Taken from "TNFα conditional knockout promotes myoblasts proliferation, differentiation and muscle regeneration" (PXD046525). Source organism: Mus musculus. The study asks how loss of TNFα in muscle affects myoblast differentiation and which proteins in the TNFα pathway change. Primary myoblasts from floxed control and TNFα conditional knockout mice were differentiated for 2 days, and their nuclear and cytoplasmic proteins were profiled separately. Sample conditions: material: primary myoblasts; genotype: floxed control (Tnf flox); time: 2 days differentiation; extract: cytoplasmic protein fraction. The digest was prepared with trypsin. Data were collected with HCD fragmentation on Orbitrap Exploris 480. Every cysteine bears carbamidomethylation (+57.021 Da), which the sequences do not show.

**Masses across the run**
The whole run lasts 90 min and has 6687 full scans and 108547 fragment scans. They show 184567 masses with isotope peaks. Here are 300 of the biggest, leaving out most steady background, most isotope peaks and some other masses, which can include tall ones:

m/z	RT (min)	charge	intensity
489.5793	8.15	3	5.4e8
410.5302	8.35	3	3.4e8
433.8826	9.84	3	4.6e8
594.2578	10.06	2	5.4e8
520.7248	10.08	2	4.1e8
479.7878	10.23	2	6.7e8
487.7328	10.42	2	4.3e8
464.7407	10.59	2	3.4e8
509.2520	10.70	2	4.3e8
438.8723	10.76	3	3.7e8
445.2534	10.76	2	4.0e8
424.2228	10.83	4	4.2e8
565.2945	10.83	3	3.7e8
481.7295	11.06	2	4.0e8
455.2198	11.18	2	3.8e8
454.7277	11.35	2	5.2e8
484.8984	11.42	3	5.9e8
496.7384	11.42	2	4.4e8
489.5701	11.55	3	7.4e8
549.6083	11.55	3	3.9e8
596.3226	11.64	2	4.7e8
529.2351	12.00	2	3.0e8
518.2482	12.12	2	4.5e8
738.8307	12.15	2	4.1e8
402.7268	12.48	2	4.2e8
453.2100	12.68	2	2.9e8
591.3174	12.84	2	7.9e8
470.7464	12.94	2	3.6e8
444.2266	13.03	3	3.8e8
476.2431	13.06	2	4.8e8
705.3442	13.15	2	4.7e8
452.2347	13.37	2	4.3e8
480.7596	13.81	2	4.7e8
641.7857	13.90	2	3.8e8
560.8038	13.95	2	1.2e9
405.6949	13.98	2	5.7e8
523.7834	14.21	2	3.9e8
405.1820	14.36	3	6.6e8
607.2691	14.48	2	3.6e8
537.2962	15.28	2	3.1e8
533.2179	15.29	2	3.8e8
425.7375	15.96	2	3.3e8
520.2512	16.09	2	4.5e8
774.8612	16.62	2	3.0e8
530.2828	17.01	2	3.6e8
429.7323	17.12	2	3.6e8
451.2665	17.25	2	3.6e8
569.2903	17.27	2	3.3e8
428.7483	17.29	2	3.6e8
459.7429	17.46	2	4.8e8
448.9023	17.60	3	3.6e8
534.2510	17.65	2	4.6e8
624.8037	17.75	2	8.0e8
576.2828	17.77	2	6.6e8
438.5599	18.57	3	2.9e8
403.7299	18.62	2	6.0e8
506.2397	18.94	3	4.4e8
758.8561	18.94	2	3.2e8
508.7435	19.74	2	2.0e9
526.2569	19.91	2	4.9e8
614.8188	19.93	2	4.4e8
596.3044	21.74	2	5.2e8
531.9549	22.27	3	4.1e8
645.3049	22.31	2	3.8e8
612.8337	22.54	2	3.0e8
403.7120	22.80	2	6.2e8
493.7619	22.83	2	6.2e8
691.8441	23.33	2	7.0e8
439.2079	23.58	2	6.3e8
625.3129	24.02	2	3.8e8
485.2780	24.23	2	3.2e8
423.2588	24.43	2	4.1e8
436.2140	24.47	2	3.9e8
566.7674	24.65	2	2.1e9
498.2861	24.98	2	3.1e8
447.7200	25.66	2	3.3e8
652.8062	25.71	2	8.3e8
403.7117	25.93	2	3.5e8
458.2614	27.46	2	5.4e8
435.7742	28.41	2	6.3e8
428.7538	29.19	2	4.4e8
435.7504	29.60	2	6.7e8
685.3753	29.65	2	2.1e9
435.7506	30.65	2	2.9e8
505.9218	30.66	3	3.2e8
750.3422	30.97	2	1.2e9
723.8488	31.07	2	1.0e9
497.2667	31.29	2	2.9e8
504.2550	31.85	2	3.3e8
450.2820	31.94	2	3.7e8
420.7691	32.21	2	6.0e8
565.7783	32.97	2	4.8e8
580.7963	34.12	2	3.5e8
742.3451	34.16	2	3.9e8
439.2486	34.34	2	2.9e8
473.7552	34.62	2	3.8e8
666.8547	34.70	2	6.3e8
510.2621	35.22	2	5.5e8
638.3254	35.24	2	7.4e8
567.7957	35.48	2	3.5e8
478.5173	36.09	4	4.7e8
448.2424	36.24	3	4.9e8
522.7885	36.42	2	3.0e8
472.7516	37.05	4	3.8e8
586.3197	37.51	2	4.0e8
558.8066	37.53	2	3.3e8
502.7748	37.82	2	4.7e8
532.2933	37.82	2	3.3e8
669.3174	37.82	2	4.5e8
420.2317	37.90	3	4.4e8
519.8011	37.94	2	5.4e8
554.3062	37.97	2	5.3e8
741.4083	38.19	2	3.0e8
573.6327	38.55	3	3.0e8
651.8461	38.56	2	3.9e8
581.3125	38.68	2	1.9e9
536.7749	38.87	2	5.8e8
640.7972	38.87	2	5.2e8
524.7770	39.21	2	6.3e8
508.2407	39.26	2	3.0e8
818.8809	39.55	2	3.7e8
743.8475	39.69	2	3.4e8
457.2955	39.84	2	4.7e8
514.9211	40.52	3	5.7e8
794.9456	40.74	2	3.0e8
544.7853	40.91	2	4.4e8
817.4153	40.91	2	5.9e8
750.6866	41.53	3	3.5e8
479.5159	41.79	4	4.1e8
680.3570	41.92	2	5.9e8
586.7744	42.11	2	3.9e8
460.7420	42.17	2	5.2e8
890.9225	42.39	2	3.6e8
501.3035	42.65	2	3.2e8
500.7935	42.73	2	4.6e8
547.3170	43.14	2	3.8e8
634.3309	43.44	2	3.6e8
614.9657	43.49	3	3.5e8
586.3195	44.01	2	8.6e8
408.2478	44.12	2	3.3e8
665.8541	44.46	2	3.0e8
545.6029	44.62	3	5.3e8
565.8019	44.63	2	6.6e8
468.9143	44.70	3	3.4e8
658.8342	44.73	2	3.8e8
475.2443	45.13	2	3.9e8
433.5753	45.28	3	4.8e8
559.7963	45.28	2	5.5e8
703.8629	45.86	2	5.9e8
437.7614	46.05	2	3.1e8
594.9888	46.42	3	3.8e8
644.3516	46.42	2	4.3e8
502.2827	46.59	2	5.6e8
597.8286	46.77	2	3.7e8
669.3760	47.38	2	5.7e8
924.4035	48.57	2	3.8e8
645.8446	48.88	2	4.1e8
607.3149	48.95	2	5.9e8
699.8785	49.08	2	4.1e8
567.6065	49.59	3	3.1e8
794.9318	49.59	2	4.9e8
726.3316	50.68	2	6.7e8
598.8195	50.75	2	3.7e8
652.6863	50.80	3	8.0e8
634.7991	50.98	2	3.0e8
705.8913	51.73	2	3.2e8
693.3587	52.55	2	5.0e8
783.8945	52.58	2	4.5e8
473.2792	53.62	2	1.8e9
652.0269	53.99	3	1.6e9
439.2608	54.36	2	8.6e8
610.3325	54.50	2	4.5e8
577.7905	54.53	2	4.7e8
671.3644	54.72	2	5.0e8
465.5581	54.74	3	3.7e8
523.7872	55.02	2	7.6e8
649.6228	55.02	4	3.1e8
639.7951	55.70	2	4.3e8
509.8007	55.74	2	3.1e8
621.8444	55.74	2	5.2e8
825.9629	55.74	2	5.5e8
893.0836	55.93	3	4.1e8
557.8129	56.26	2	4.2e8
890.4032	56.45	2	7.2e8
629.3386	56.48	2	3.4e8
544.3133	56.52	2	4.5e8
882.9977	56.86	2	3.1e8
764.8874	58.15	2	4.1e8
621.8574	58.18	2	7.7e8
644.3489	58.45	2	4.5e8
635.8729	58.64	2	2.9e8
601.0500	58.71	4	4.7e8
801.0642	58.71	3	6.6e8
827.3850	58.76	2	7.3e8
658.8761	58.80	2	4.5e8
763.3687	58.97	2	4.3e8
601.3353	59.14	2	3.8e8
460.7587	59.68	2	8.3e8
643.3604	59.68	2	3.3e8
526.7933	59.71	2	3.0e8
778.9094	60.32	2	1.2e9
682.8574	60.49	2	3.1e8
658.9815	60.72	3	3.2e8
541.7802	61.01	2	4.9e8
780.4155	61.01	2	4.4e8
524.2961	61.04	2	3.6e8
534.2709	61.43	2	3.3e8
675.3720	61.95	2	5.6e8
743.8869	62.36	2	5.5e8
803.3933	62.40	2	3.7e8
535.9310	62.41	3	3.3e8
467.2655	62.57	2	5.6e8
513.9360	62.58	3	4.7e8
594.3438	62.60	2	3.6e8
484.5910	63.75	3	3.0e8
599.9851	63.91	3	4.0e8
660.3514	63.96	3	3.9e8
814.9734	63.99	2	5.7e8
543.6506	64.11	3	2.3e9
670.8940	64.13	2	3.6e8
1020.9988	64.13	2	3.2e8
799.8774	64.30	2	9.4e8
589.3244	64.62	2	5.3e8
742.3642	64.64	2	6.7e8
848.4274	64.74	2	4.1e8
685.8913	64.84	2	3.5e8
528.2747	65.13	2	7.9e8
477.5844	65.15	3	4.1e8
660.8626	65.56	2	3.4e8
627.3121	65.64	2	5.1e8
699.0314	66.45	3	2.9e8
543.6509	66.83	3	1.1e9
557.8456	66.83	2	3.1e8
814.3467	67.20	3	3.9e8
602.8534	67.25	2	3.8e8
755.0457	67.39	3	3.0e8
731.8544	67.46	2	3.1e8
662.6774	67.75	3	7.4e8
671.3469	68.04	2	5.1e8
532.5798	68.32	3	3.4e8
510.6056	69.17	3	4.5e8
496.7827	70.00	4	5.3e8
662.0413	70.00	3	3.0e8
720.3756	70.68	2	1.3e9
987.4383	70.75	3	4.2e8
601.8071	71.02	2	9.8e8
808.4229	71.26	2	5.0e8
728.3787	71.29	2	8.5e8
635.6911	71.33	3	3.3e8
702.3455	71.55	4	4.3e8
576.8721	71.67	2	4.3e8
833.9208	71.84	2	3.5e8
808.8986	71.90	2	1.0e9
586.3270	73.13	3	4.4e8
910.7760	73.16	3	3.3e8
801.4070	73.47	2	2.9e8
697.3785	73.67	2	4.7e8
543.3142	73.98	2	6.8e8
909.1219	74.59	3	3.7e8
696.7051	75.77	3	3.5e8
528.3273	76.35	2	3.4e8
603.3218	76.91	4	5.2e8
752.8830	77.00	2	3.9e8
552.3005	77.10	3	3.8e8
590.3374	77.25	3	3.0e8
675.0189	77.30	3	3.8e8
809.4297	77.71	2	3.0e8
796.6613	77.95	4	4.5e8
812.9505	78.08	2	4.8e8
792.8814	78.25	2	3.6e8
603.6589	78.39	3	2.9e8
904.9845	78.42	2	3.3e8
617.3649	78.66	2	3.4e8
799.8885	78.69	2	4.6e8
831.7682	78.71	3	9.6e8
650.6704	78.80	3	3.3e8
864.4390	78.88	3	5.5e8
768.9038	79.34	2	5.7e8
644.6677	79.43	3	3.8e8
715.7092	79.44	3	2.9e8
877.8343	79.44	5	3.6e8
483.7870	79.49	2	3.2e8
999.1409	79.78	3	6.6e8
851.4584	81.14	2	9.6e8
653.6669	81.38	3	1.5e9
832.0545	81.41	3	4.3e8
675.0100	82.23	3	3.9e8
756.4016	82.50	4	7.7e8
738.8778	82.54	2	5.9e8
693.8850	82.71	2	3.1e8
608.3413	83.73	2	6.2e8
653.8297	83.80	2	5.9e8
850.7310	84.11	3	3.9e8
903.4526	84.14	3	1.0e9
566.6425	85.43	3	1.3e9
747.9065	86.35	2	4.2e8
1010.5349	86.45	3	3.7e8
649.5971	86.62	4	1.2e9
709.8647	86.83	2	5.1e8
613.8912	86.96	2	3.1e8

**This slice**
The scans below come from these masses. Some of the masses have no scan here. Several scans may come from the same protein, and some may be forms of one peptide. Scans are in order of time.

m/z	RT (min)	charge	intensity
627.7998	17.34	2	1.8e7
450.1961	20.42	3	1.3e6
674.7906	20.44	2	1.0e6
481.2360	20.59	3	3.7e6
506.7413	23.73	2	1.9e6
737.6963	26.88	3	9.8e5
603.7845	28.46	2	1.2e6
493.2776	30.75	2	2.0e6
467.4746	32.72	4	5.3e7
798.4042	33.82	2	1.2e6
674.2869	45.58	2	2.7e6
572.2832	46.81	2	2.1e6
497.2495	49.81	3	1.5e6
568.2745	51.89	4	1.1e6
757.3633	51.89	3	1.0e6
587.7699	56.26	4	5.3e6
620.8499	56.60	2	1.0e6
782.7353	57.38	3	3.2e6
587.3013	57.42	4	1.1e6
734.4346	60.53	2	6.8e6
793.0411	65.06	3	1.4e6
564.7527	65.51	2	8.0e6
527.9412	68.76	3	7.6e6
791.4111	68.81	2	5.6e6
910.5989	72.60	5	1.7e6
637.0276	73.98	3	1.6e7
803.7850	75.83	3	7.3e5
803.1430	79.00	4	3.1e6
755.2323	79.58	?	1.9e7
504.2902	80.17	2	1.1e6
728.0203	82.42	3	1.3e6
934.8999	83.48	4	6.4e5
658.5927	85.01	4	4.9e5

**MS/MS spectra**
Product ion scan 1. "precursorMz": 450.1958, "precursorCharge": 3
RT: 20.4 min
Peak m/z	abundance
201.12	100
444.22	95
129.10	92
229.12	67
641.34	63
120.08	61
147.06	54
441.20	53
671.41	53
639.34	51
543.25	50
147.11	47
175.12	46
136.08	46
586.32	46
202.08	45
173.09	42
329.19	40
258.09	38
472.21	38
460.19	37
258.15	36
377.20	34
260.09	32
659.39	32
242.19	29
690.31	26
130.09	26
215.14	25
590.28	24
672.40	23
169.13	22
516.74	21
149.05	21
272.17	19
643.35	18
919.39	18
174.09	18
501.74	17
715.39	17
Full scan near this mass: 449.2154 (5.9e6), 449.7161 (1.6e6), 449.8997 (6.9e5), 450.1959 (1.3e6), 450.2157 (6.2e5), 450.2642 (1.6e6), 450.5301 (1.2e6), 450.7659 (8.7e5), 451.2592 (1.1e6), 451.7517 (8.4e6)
Fragment annotation:
imm F: 120.08
a2+: 174.09
y1+: 175.12
b2+: 202.08
y7++: 460.19
y3+: 472.21
y8++: 516.74
y4+: 543.25
y5+: 690.31
y7+: 919.39
Proposed sequence: NSDLDNFACHR (confident)

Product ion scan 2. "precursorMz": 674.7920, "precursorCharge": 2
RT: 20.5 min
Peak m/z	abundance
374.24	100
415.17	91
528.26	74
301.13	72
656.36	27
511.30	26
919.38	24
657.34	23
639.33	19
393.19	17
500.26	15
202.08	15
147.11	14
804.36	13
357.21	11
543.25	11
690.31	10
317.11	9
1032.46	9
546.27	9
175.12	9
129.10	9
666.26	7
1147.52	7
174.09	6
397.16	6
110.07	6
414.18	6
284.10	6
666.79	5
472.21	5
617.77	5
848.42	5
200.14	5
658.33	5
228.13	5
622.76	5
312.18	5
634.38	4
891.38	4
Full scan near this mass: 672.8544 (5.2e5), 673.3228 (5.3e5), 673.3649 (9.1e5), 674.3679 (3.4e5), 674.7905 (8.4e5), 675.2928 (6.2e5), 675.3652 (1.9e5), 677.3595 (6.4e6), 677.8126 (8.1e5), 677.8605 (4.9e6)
Same neutral mass as scan 1, in a different charge state and at about the same time. The peaks in common include that scan's b2+, y1+, y3+, y4+, y5+ and y7+.
Fragment annotation:
imm H: 110.07
a2+: 174.09
y1+: 175.12
b2+: 202.08
y2+: 312.18
b3+: 317.11
y3+: 472.21
y4+: 543.25
y10++: 617.77
y5+: 690.31
y6+: 804.36
y7+: 919.38
y8+: 1032.46
Proposed sequence: NSDLDNFACHR (confident)

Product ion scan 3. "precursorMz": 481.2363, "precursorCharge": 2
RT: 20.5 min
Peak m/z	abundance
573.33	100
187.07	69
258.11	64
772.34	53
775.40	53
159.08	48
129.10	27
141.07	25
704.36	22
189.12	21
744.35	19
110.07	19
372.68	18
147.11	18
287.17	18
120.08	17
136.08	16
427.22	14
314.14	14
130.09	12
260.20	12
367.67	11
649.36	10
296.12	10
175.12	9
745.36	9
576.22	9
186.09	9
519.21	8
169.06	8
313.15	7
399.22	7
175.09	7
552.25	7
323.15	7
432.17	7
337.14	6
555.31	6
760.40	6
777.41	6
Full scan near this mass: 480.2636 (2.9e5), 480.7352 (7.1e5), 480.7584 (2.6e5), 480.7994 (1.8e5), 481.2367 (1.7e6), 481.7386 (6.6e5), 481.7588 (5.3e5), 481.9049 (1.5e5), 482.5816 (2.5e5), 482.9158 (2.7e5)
Fragment annotation:
y1-H2O+: 129.10
y1-NH3+: 130.09
y1+: 147.11
a2+: 159.08
b2-H2O+: 169.06
b2+: 187.07
b3+: 258.11
y2+: 260.20
y5++: 287.17
internal PSE-H2O: 296.12
internal PSE: 314.14
internal PSEL: 427.22
y5-H2O+: 555.31
y5+: 573.33
y6+: 704.36
y7+: 775.40
Proposed sequence: GEAMPSELK (confident)

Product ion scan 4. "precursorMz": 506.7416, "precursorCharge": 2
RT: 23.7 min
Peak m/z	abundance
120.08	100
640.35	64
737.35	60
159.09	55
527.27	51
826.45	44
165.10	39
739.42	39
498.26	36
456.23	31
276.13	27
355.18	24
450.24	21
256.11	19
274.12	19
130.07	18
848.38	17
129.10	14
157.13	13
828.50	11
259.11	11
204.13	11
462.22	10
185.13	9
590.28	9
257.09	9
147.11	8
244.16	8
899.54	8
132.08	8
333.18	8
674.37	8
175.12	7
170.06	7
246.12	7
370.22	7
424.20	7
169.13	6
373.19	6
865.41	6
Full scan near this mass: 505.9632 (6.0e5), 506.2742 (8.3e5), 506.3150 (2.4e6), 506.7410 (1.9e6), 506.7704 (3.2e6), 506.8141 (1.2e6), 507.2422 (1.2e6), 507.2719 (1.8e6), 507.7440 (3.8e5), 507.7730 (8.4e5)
Fragment annotation:
imm F: 120.08
y1-H2O+: 129.10
y1+: 147.11
y2+: 204.13
b2-NH3+: 259.11
b2+: 276.13
y3+: 333.18
y7-H2O++: 424.20
y4+: 462.22
y5+: 590.28
y6+: 737.35
y7-NH3+: 848.38
y7+: 865.41
Proposed sequence: FQFQEEGK (confident)

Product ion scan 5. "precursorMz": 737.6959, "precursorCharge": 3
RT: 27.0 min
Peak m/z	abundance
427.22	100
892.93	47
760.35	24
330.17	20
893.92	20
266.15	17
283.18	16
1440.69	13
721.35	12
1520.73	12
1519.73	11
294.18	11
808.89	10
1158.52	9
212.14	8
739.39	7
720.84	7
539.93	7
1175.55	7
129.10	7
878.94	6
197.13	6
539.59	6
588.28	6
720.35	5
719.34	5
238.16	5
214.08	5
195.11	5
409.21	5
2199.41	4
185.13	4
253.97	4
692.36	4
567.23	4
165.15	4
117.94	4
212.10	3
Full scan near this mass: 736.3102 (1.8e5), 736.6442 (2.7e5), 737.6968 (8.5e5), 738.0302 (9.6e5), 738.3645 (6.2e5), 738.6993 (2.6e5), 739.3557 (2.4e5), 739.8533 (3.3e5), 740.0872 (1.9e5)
Fragment annotation:
internal PP: 195.11
internal PV: 197.13
b3-H2O+: 214.08
internal PPA: 266.15
internal PGK: 283.18
internal PPV: 294.18
y3+: 330.17
y4-H2O+: 409.21
y4+: 427.22
y7+: 692.36
b16++: 760.35
b17++: 808.89
b19++: 892.93
Proposed sequence: GSSLPGKPSSPHSGQDPPAPPVD (possible)

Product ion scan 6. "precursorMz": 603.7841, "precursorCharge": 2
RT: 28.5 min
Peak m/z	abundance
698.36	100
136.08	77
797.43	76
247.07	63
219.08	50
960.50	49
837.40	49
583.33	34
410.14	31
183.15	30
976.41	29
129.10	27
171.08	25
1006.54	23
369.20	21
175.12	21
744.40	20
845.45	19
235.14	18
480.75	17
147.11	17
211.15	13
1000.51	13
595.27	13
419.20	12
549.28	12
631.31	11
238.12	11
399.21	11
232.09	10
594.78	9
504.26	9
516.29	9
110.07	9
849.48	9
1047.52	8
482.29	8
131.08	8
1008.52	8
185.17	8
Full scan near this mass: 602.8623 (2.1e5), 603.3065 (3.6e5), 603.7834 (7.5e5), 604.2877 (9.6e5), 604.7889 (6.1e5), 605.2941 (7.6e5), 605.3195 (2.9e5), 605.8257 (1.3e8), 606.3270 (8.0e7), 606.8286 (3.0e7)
Fragment annotation:
imm H: 110.07
imm Y: 136.08
y1+: 175.12
a2+: 219.08
b2+: 247.07
y3+: 369.20
y7++: 399.21
b3+: 410.14
y8++: 480.75
y4+: 482.29
y5+: 583.33
precursor-H2O++: 594.78
precursor-NH3++: 595.27
y6+: 698.36
y7+: 797.43
y8+: 960.50
Proposed sequence: DMYVN[+0.9840]TIGHR (confident)

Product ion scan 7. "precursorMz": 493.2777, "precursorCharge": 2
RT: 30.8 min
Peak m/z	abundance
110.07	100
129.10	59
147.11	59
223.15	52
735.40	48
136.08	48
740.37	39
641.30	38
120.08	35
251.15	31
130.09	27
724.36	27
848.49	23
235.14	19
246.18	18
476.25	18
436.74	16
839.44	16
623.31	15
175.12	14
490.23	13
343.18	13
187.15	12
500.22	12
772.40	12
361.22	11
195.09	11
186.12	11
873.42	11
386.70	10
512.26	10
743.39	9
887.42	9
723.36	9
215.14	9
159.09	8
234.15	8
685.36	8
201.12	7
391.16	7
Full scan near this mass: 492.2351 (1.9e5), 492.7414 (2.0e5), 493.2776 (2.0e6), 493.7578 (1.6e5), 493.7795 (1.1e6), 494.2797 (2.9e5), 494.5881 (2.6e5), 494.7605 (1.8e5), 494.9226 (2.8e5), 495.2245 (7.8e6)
Fragment annotation:
imm H: 110.07
imm F: 120.08
y1-H2O+: 129.10
y1-NH3+: 130.09
y1+: 147.11
a2+: 223.15
y2+: 246.18
b2+: 251.15
internal NFE: 391.16
internal NFEV: 490.23
b4+: 512.26
b5+: 641.30
y6+: 735.40
b6+: 740.37
b7+: 839.44
y7+: 848.49
Proposed sequence: HINFEVVK (confident)

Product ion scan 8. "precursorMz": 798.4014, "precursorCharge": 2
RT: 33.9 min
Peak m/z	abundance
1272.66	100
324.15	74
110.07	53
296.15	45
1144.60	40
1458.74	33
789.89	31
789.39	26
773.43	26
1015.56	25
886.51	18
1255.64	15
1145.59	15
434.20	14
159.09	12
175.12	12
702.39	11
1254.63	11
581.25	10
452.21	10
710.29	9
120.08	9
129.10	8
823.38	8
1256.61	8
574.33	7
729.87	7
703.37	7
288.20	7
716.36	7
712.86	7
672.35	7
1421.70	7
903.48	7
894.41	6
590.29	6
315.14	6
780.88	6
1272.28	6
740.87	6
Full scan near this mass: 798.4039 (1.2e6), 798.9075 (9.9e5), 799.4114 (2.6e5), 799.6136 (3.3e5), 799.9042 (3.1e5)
Fragment annotation:
imm H: 110.07
imm W: 159.09
y1+: 175.12
y2+: 288.20
a2+: 296.15
internal WQ: 315.14
b2+: 324.15
b3-H2O+: 434.20
b3+: 452.21
y5+: 574.33
b4+: 581.25
y6+: 702.39
b5+: 710.29
y12++: 729.87
y7+: 773.43
precursor-H2O++: 789.39
precursor-NH3++: 789.89
b6+: 823.38
y8+: 886.51
b7+: 894.41
y9+: 1015.56
y10+: 1144.60
y11-H2O+: 1254.63
y11-NH3+: 1255.64
y11+: 1272.66
b12+: 1421.70
y12+: 1458.74
Proposed sequence: HWQEELAQSQALR (confident)

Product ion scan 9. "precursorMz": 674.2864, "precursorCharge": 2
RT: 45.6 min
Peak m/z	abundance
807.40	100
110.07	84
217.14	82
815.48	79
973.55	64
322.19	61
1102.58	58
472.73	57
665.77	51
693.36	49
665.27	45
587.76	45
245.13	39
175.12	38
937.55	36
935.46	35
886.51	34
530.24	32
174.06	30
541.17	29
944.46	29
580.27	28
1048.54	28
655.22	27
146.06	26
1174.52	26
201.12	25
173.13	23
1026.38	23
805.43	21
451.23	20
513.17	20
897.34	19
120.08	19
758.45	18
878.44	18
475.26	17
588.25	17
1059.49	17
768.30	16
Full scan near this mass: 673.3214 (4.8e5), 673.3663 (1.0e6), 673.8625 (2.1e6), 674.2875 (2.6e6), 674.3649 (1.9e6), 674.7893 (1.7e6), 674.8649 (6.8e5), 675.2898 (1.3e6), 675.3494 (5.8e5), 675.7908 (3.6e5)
Fragment annotation:
imm H: 110.07
imm F: 120.08
a1+: 146.06
b1+: 174.06
y1+: 175.12
y2+: 322.19
y3+: 451.23
y7++: 472.73
y8++: 530.24
b4+: 541.17
y4+: 580.27
y9++: 587.76
b5+: 655.22
precursor-NH3++: 665.77
y5+: 693.36
b6+: 768.30
y6+: 807.40
b7+: 897.34
y7+: 944.46
b8+: 1026.38
y8+: 1059.49
y9+: 1174.52
Proposed sequence: [+42.0106]-MDDHNLEEFR (confident)

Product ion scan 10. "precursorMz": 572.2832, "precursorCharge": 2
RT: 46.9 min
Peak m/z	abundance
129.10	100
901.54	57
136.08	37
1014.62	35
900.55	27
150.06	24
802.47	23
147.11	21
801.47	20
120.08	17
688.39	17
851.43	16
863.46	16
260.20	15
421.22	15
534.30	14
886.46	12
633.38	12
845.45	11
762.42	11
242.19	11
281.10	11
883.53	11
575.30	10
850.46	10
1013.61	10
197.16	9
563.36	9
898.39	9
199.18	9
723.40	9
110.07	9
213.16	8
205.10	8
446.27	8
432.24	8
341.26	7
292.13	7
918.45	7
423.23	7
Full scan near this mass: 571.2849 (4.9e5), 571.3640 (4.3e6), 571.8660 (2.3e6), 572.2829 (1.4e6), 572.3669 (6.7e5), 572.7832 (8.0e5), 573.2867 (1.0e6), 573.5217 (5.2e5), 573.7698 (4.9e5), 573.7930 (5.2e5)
Fragment annotation:
imm H: 110.07
y1+: 150.06
y2+: 281.10
b4+: 421.22
b8-H2O++: 423.23
b8++: 432.24
b5+: 534.30
b6+: 633.38
b7+: 762.42
b8-H2O+: 845.45
b8+: 863.46
Proposed sequence: PSHVIVETMM (confident)

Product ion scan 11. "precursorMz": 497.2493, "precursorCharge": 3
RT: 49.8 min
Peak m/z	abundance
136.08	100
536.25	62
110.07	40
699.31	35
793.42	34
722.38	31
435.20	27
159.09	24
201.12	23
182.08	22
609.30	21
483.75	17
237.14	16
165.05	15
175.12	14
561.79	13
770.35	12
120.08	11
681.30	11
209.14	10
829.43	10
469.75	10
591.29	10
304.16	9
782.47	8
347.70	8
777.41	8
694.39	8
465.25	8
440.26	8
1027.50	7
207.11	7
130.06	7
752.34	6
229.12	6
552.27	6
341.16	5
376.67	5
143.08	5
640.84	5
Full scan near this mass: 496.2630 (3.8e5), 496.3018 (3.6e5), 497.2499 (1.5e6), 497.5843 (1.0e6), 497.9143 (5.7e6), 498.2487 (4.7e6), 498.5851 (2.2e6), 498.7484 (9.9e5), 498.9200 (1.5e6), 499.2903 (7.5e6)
Fragment annotation:
imm H: 110.07
imm Y: 136.08
imm W: 159.09
y1+: 182.08
internal ID-CO: 201.12
a2+: 209.14
internal ID: 229.12
b2+: 237.14
b8++: 483.75
b10++: 561.79
b7+: 829.43
Proposed sequence: HVNIDHLHVGWY (likely)

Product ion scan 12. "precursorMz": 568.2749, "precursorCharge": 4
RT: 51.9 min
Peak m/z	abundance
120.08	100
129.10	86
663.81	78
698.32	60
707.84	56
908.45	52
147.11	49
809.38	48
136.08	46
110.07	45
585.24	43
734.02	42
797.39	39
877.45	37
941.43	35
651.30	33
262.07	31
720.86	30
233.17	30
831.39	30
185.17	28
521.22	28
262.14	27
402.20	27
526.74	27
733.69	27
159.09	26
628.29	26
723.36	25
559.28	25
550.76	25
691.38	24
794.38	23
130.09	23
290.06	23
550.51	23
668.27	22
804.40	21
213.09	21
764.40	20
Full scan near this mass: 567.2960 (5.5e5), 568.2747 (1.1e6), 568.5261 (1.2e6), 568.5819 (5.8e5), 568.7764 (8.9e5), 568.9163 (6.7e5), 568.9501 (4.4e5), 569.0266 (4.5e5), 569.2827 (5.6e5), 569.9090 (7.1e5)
Fragment annotation:
imm H: 110.07
imm F: 120.08
y1-H2O+: 129.10
y1-NH3+: 130.09
y1+: 147.11
imm W: 159.09
y2+: 262.14
y9-NH3++: 526.74
y18++++: 550.51
y18++++ isotope: 550.76
y10++: 628.29
y11++: 663.81
y18+++: 733.69
y18+++ isotope: 734.02
b7+: 831.39
y8+: 941.43
Proposed sequence: APEKEEFLAWQHDLEANDK (probable)

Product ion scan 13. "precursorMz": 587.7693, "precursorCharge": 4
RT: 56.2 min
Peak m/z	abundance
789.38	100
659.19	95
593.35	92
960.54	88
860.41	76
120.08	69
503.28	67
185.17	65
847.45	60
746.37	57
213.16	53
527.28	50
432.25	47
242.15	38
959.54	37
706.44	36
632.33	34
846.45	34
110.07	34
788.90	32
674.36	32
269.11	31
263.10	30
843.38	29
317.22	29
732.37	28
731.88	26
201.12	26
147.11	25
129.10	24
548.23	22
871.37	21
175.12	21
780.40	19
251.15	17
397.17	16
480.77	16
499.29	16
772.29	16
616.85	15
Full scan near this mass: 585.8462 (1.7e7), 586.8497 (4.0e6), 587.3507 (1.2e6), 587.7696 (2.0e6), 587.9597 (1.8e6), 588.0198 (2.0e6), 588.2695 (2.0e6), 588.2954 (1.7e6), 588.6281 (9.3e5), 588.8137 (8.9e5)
Fragment annotation:
imm H: 110.07
imm F: 120.08
y1+: 175.12
b2+: 269.11
y5+: 593.35
y10++: 616.85
b5+: 659.19
y11++: 674.36
y6+: 706.44
y12++: 731.88
y12++ isotope: 732.37
y13++: 788.90
Proposed sequence: MHDCDINDDEFLHLPAHLR (confident)

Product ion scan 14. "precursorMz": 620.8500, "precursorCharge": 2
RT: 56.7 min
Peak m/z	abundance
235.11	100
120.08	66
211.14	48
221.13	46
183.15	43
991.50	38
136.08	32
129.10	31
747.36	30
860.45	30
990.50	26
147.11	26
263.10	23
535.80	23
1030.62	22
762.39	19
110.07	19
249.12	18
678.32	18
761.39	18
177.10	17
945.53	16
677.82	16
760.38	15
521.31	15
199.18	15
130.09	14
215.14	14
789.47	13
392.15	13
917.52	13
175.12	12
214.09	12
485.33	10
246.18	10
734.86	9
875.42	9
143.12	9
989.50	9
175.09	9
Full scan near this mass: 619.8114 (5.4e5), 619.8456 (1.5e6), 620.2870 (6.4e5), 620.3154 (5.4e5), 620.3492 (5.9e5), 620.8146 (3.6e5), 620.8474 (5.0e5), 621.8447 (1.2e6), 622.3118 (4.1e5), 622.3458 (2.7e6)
Fragment annotation:
a2+: 143.12
y1+: 175.12
y10++: 535.80
y7+: 747.36
y8+: 860.45
Proposed sequence: AVPLIN[+0.9840]AIDTGR (possible)

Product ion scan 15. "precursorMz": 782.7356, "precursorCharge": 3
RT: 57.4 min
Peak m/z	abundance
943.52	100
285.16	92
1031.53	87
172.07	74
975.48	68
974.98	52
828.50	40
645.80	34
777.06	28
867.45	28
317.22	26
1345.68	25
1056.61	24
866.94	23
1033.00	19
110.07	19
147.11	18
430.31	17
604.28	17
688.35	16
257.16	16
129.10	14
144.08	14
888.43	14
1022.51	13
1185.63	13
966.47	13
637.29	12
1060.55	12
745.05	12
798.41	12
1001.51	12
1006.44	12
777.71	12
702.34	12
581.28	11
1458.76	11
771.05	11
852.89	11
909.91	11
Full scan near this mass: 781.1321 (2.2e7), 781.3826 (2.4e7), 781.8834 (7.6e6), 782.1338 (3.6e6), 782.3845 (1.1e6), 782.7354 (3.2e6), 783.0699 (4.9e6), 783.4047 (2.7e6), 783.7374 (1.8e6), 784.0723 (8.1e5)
Fragment annotation:
imm H: 110.07
y1-H2O+: 129.10
a2+: 144.08
y1+: 147.11
b2+: 172.07
a3+: 257.16
b3+: 285.16
y3+: 317.22
y4+: 430.31
b10++: 581.28
b11-NH3++: 637.29
b11++: 645.80
b12++: 702.34
precursor-NH3+++: 777.06
y14++: 798.41
y8+: 828.50
y15++: 866.94
y15++ isotope: 867.45
b8+: 888.43
y9+: 943.52
y17-NH3++: 966.47
y17++: 974.98
y17++ isotope: 975.48
b9+: 1001.51
y18-H2O++: 1022.51
y18++: 1031.53
y10+: 1056.61
y12+: 1345.68
y13+: 1458.76
Proposed sequence: NGLLTDHHICEIN[+0.9840]GQNVIGLK (confident)

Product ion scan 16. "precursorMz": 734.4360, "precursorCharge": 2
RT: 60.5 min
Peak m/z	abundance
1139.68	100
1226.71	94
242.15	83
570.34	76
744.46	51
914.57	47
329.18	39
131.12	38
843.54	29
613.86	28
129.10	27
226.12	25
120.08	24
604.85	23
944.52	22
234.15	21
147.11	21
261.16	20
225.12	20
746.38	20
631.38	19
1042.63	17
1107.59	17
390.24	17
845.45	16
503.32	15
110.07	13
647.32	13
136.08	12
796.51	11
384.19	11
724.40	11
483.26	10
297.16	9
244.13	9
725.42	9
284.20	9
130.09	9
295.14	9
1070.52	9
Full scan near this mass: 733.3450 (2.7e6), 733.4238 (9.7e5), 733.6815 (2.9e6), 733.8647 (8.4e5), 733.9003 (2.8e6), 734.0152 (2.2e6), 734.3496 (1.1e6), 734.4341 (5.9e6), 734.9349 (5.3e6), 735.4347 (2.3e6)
Fragment annotation:
y1-H2O+: 129.10
y1-NH3+: 130.09
y1+: 147.11
b2-NH3+: 225.12
internal PQ: 226.12
y2+: 234.15
b2+: 242.15
internal GVS: 244.13
internal AVL: 284.20
internal PQA: 297.16
b3+: 329.18
internal SPQA: 384.19
y4+: 390.24
y5+: 503.32
y11++: 570.34
y12-H2O++: 604.85
y12++: 613.86
y6+: 631.38
b7+: 724.40
y7+: 744.46
y9+: 914.57
y10+: 1042.63
y11+: 1139.68
y12+: 1226.71
Proposed sequence: LQSPQAVLQLGVSK (probable)

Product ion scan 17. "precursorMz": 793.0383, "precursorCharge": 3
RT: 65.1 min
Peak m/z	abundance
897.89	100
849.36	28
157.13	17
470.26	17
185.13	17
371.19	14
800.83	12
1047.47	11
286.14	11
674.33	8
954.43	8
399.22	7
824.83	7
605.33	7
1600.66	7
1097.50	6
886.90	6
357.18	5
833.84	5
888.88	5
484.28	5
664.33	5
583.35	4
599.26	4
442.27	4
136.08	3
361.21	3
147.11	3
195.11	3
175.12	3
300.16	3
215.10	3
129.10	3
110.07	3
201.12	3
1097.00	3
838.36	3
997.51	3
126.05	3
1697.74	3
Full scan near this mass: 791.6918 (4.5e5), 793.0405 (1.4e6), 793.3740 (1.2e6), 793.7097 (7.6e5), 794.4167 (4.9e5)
Fragment annotation:
y1-H2O+: 129.10
y1+: 147.11
a2+: 157.13
b2+: 185.13
internal PP: 195.11
internal SL: 201.12
internal VD: 215.10
internal VDA: 286.14
internal DAL: 300.16
y3+: 361.21
b4+: 399.22
a5+: 442.27
b5+: 470.26
b6+: 583.35
y6+: 674.33
y14++: 800.83
y15++: 849.36
y16-H2O++: 888.88
y16++: 897.89
y17++: 954.43
y19++: 1047.47
y20++: 1097.00
y20++ isotope: 1097.50
y14+: 1600.66
Proposed sequence: AIVDALPPPCESACSLPTDVDK and a sodium ion in place of a proton (+21.982 Da), position not fixed by the fragments (possible)

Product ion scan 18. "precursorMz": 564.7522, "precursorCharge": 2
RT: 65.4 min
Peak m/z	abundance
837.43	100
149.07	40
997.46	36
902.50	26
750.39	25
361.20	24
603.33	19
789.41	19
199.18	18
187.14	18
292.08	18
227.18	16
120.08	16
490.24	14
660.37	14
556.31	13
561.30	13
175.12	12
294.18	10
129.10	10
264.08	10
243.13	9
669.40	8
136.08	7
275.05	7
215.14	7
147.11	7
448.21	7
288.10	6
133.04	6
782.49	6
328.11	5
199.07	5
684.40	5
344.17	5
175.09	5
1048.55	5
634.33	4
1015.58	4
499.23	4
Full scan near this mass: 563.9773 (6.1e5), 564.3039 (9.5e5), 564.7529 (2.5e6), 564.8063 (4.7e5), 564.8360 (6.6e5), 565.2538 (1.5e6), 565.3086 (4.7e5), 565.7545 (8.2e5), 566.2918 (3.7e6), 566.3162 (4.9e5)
Fragment annotation:
imm F: 120.08
imm C(cam): 133.04
y1+: 175.12
internal LE-CO: 215.14
internal LE: 243.13
a2+: 264.08
b2+: 292.08
y2-NH3+: 344.17
y2+: 361.20
y3+: 490.24
y7++: 499.23
y4+: 603.33
y5+: 750.39
y6+: 837.43
y7+: 997.46
Proposed sequence: MCSFLEWR (confident)

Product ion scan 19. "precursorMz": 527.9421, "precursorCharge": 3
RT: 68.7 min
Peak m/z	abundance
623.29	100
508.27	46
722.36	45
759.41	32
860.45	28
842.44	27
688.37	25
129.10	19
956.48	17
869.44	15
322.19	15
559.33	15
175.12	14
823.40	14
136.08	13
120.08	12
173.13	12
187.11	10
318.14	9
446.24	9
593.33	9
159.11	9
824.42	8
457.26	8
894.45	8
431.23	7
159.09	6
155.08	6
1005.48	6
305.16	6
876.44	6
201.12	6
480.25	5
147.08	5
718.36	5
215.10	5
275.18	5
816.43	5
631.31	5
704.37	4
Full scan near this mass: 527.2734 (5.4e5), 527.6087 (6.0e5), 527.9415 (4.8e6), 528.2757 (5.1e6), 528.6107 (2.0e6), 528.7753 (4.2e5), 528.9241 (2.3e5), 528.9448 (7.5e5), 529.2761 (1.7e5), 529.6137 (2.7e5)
Fragment annotation:
imm F: 120.08
imm Y: 136.08
internal PG: 155.08
imm W: 159.09
internal TV-CO: 173.13
y1+: 175.12
internal VD-CO: 187.11
internal TV: 201.12
internal VD: 215.10
y2-NH3+: 305.16
internal PGY: 318.14
y2+: 322.19
internal PGYL: 431.23
b4+: 446.24
y3+: 508.27
b5+: 559.33
y4+: 623.29
internal PGYLEA: 631.31
b6+: 688.37
y12-H2O++: 718.36
y5+: 722.36
b7+: 759.41
y6+: 823.40
b8-H2O+: 842.44
b8+: 860.45
y7-H2O+: 876.44
y7+: 894.45
y8-H2O+: 1005.48
Proposed sequence: KPGYLEATVDWFR (confident)

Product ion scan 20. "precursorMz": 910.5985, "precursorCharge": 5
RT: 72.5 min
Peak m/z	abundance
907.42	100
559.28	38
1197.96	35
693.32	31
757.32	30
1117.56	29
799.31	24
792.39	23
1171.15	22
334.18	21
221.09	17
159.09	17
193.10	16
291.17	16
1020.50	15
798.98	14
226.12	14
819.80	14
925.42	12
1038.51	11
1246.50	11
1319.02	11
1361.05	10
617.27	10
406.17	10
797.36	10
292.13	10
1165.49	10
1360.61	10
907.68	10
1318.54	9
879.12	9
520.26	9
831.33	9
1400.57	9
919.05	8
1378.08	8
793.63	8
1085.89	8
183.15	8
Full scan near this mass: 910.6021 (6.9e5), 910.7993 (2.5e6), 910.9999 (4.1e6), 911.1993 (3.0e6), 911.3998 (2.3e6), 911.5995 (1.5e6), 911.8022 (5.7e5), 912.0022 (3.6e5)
Fragment annotation:
imm W: 159.09
a2+: 193.10
b2+: 221.09
internal PQ: 226.12
y3+: 291.17
internal YGA: 292.13
b3+: 334.18
internal NYGA: 406.17
b4+: 520.26
y10++: 559.28
b5-NH3+: 617.27
y6+: 693.32
internal PQTWED: 757.32
y7+: 792.39
b6+: 797.36
y8+: 907.42
y25+++: 919.05
b8+: 925.42
y9+: 1020.50
b9+: 1038.51
y10+: 1117.56
y31+++: 1171.15
y25++: 1378.08
Proposed sequence: GYIWNYGAIPQTWEDPGHSDKHTGCCGDNDPIDVCEIGSK (probable)

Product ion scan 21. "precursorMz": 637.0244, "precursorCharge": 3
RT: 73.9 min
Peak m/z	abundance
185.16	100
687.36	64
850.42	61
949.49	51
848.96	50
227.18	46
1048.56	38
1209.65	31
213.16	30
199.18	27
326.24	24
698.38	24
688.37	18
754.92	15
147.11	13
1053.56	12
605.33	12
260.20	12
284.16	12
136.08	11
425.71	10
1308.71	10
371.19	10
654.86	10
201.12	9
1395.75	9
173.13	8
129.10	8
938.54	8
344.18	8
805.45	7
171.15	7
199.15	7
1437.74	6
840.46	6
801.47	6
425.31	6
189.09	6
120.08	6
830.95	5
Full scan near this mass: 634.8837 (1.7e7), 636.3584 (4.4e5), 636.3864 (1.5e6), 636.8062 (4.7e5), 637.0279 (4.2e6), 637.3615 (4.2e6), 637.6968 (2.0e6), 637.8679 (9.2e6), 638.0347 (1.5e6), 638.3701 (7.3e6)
Fragment annotation:
y1-H2O+: 129.10
y1+: 147.11
internal IS-CO: 173.13
a2+: 185.16
internal ST: 189.09
internal IS: 201.12
b2+: 213.16
y2+: 260.20
y11++: 605.33
y12++: 654.86
y13++: 698.38
y14++: 754.92
y7+: 801.47
y15++: 805.45
y16++: 848.96
y8+: 938.54
y9+: 1053.56
y11+: 1209.65
y12+: 1308.71
y13+: 1395.75
Proposed sequence: VISTLSVGVDHLALDEIK (confident)
Likely also present: LLVVYPWTQR [z=2] - b2+ 227.18, b3+ 326.24, b4+ 425.31, y5+ 687.36, y6+ 850.42, y7+ 949.49, y8+ 1048.56

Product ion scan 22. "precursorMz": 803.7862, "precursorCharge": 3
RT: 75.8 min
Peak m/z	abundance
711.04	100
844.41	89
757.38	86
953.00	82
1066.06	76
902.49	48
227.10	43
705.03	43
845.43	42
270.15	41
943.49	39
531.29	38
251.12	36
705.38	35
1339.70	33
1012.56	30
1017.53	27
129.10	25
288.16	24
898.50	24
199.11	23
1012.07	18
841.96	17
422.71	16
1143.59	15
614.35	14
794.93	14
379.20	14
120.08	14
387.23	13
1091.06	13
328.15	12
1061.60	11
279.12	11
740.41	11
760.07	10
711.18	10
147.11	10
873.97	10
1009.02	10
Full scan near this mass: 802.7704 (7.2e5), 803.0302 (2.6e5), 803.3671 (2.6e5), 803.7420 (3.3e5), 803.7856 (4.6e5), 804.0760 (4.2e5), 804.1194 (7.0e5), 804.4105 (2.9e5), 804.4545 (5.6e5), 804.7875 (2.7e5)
Fragment annotation:
internal PE-CO: 199.11
internal PE: 227.10
b3-H2O+: 270.15
b3+: 288.16
y7++: 379.20
b4+: 387.23
y8++: 422.71
y5+: 531.29
b6+: 614.35
y7+: 757.38
y16++: 841.96
y8+: 844.41
y17++: 898.50
y9+: 943.49
y19++: 1012.07
y19++ isotope: 1012.56
y20++: 1061.60
y11+: 1143.59
y13+: 1339.70
Proposed sequence: SSLVNLLSQKPVSIVSPEPGTTR (probable)

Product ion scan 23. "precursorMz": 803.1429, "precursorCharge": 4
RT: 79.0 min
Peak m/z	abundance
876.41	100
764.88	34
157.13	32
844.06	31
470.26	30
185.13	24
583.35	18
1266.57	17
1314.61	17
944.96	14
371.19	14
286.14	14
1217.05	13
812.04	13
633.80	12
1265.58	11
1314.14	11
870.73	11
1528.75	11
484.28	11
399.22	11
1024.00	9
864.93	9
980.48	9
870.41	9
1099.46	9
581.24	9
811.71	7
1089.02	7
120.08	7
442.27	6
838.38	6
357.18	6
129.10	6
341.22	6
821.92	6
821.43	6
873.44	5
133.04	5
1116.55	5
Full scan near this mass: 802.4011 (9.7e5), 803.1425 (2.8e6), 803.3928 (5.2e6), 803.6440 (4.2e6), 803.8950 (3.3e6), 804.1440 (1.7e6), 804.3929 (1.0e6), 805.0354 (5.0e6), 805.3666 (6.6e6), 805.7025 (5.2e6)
Fragment annotation:
imm F: 120.08
y1-H2O+: 129.10
imm C(cam): 133.04
a2+: 157.13
b2+: 185.13
internal VDA: 286.14
b4+: 399.22
a5+: 442.27
b5+: 470.26
internal PPPCE: 581.24
b6+: 583.35
y12++: 764.88
y20+++: 811.71
y20+++ isotope: 812.04
y13++: 821.43
y21+++: 844.06
y14++: 864.93
y6+: 873.44
y22+++: 876.41
y15++: 944.96
y16++: 980.48
y17++: 1024.00
y8+: 1116.55
y20++: 1217.05
y21++: 1265.58
y12+: 1528.75
Proposed sequence: AIVDALPPPCESACSLPTDVDKWFHQQK (confident)

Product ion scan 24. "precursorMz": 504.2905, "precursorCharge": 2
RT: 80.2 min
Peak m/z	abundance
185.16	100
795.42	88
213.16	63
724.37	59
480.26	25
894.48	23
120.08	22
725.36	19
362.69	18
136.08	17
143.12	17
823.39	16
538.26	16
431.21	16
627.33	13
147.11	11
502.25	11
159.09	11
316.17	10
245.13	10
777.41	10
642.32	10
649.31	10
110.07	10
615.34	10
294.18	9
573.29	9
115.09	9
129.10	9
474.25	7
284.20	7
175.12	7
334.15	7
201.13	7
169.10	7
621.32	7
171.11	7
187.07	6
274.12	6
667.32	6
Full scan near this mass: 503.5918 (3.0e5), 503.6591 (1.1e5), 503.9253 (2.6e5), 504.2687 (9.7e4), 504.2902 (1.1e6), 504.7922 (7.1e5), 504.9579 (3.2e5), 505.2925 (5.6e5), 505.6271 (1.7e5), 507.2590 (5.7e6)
Fragment annotation:
imm F: 120.08
y1-H2O+: 129.10
internal VA-CO: 143.12
y1+: 147.11
imm W: 159.09
internal AP: 169.10
internal VA: 171.11
a2+: 185.16
b2+: 213.16
internal PF: 245.13
b3+: 284.20
y2+: 294.18
internal FW: 334.15
y5++: 362.69
internal PFW: 431.21
y3+: 480.26
y4+: 627.33
y5+: 724.37
y6+: 795.42
y7+: 894.48
Proposed sequence: IVAPFWFK (confident)

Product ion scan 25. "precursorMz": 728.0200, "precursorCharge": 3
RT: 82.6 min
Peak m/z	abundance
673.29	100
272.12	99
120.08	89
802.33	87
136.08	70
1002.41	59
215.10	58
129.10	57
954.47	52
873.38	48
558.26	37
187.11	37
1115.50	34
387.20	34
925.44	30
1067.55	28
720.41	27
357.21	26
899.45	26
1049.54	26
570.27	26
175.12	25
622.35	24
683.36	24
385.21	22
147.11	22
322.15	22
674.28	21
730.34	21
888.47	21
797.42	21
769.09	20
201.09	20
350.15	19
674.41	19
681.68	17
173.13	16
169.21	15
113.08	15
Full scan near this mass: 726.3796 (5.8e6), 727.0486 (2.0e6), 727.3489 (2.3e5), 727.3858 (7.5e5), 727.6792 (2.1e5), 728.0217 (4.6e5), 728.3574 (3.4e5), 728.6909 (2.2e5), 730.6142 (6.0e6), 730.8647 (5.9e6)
Fragment annotation:
y1+: 175.12
a2+: 187.11
internal EA: 201.09
b2+: 215.10
b3+: 272.12
a4+: 357.21
b4+: 385.21
y3+: 387.20
y5+: 558.26
y6+: 673.29
internal PLCQAL: 683.36
y7+: 802.33
y8+: 873.38
b9+: 954.47
y9+: 1002.41
b10-H2O+: 1049.54
b10+: 1067.55
y10+: 1115.50
Proposed sequence: DVGLPLCQALLEAEN[+0.9840]GNPDR (confident)

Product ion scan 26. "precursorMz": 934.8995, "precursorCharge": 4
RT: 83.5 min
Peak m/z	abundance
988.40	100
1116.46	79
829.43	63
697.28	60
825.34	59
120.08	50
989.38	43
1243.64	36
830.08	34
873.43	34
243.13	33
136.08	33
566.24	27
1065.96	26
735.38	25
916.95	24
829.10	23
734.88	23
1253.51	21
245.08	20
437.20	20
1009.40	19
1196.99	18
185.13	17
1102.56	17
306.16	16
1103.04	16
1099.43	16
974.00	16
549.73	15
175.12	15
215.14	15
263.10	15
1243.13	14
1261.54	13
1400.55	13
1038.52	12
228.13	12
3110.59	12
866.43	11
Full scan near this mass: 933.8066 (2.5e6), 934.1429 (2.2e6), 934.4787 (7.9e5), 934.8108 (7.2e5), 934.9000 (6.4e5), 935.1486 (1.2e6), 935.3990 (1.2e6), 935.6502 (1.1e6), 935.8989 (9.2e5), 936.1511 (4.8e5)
Fragment annotation:
imm F: 120.08
imm Y: 136.08
y1+: 175.12
a2+: 215.14
internal VQ: 228.13
b2+: 243.13
internal ED: 245.08
internal DF: 263.10
y2+: 306.16
y3+: 437.20
y8-H2O++: 549.73
y4+: 566.24
y5+: 697.28
y6+: 825.34
y7+: 988.40
b18++: 1065.96
y8-NH3+: 1099.43
y8+: 1116.46
b20++: 1196.99
b21++: 1261.54
Proposed sequence: LEITNCFPFPQHTEDDADFDEVQYQMEMMR (probable)

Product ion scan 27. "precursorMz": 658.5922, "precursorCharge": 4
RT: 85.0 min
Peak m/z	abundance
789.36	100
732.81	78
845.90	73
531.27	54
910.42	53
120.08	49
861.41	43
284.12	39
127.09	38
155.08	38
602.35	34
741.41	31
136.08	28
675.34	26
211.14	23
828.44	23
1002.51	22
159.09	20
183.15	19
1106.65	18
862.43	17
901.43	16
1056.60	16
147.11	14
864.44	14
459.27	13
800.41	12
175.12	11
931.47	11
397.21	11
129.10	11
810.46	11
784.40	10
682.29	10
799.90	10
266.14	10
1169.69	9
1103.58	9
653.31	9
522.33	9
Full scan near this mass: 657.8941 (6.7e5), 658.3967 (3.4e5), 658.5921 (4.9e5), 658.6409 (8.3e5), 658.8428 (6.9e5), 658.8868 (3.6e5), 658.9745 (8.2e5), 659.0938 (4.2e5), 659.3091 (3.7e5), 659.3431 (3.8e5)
Fragment annotation:
imm F: 120.08
imm Y: 136.08
y1+: 175.12
y4++: 266.14
y4+: 531.27
y6+: 741.41
b7+: 784.40
y7+: 828.44
b8+: 931.47
b9+: 1002.51
Proposed sequence: GLIHAYEFAVDQLAFQSPLPVCR (probable)

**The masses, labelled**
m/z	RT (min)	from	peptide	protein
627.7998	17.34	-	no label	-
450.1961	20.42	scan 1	NSDLDNFACHR	Fbxw8
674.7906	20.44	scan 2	NSDLDNFACHR	Fbxw8
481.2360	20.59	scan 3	GEAMPSELK	Grhpr
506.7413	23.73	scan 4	FQFQEEGK	Arpc2
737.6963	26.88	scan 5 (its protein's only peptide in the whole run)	GSSLPGKPSSPHSGQDPPAPPVD (uncertain)	Smim14, if the peptide is right (rests on one peptide)
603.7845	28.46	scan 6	DMYVN[+0.9840]TIGHR	Eci1
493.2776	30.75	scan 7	HINFEVVK	Pelo
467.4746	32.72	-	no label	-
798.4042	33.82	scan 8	HWQEELAQSQALR	Fbxw8
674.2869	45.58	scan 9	[+42.0106]-MDDHNLEEFR	Fbxw8
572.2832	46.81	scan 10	PSHVIVETMM	Slc6a6
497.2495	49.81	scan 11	HVNIDHLHVGWY (uncertain)	Eif3h, if the peptide is right
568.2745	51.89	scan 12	APEKEEFLAWQHDLEANDK	Prkab1
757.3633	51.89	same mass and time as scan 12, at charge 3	APEKEEFLAWQHDLEANDK	Prkab1
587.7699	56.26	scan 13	MHDCDINDDEFLHLPAHLR	Timm29
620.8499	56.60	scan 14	AVPLIN[+0.9840]AIDTGR (uncertain)	Commd10, if the peptide is right
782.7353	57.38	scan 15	NGLLTDHHICEIN[+0.9840]GQNVIGLK	Sdcbp
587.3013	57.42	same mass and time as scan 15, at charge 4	NGLLTDHHICEIN[+0.9840]GQNVIGLK	Sdcbp
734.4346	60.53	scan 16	LQSPQAVLQLGVSK	Commd10
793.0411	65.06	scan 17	AIVDALPPPCESACSLPTDVDK plus a sodium ion in place of a proton (+21.982 Da), site not determined (only a guess)	Ppa1, if the peptide is right
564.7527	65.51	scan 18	MCSFLEWR	Ap1s1 (or a close relative)
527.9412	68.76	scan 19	KPGYLEATVDWFR	Ppa1
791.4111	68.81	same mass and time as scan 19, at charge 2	KPGYLEATVDWFR	Ppa1
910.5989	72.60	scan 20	GYIWNYGAIPQTWEDPGHSDKHTGCCGDNDPIDVCEIGSK	Ppa1
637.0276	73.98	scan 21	VISTLSVGVDHLALDEIK	Grhpr
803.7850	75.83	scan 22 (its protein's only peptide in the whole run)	SSLVNLLSQKPVSIVSPEPGTTR	Gtpbp3 (rests on one peptide)
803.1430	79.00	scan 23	AIVDALPPPCESACSLPTDVDKWFHQQK	Ppa1
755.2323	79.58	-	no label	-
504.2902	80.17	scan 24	IVAPFWFK	Eci1
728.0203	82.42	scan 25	DVGLPLCQALLEAEN[+0.9840]GNPDR	Ttc38
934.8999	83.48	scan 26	LEITNCFPFPQHTEDDADFDEVQYQMEMMR	Eif3h
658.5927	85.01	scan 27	GLIHAYEFAVDQLAFQSPLPVCR	Fbxw8

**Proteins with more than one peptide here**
- Scans 1, 2, 8, 9 and 27: 4 peptides of F-box/WD repeat-containing protein 8 (Fbxw8, Q8BIA4). These scans cover residues 1-10, 12-24, 540-550 and 554-576 of its 598 residues.
- Scans 3 and 21: 2 peptides of Glyoxylate reductase/hydroxypyruvate reductase (Grhpr, Q91Z53). These scans cover residues 77-94 and 319-327 of its 328 residues.
- Scans 6 and 24: 2 peptides of Enoyl-CoA delta isomerase 1, mitochondrial (Eci1, P42125). These scans cover residues 170-187 of its 289 residues.
- Scans 19, 20 and 23: 3 peptides of Inorganic pyrophosphatase (Ppa1, Q9D819). These scans cover residues 89-128, 179-191 and 261-288 of its 289 residues. Scan 17 may belong here too.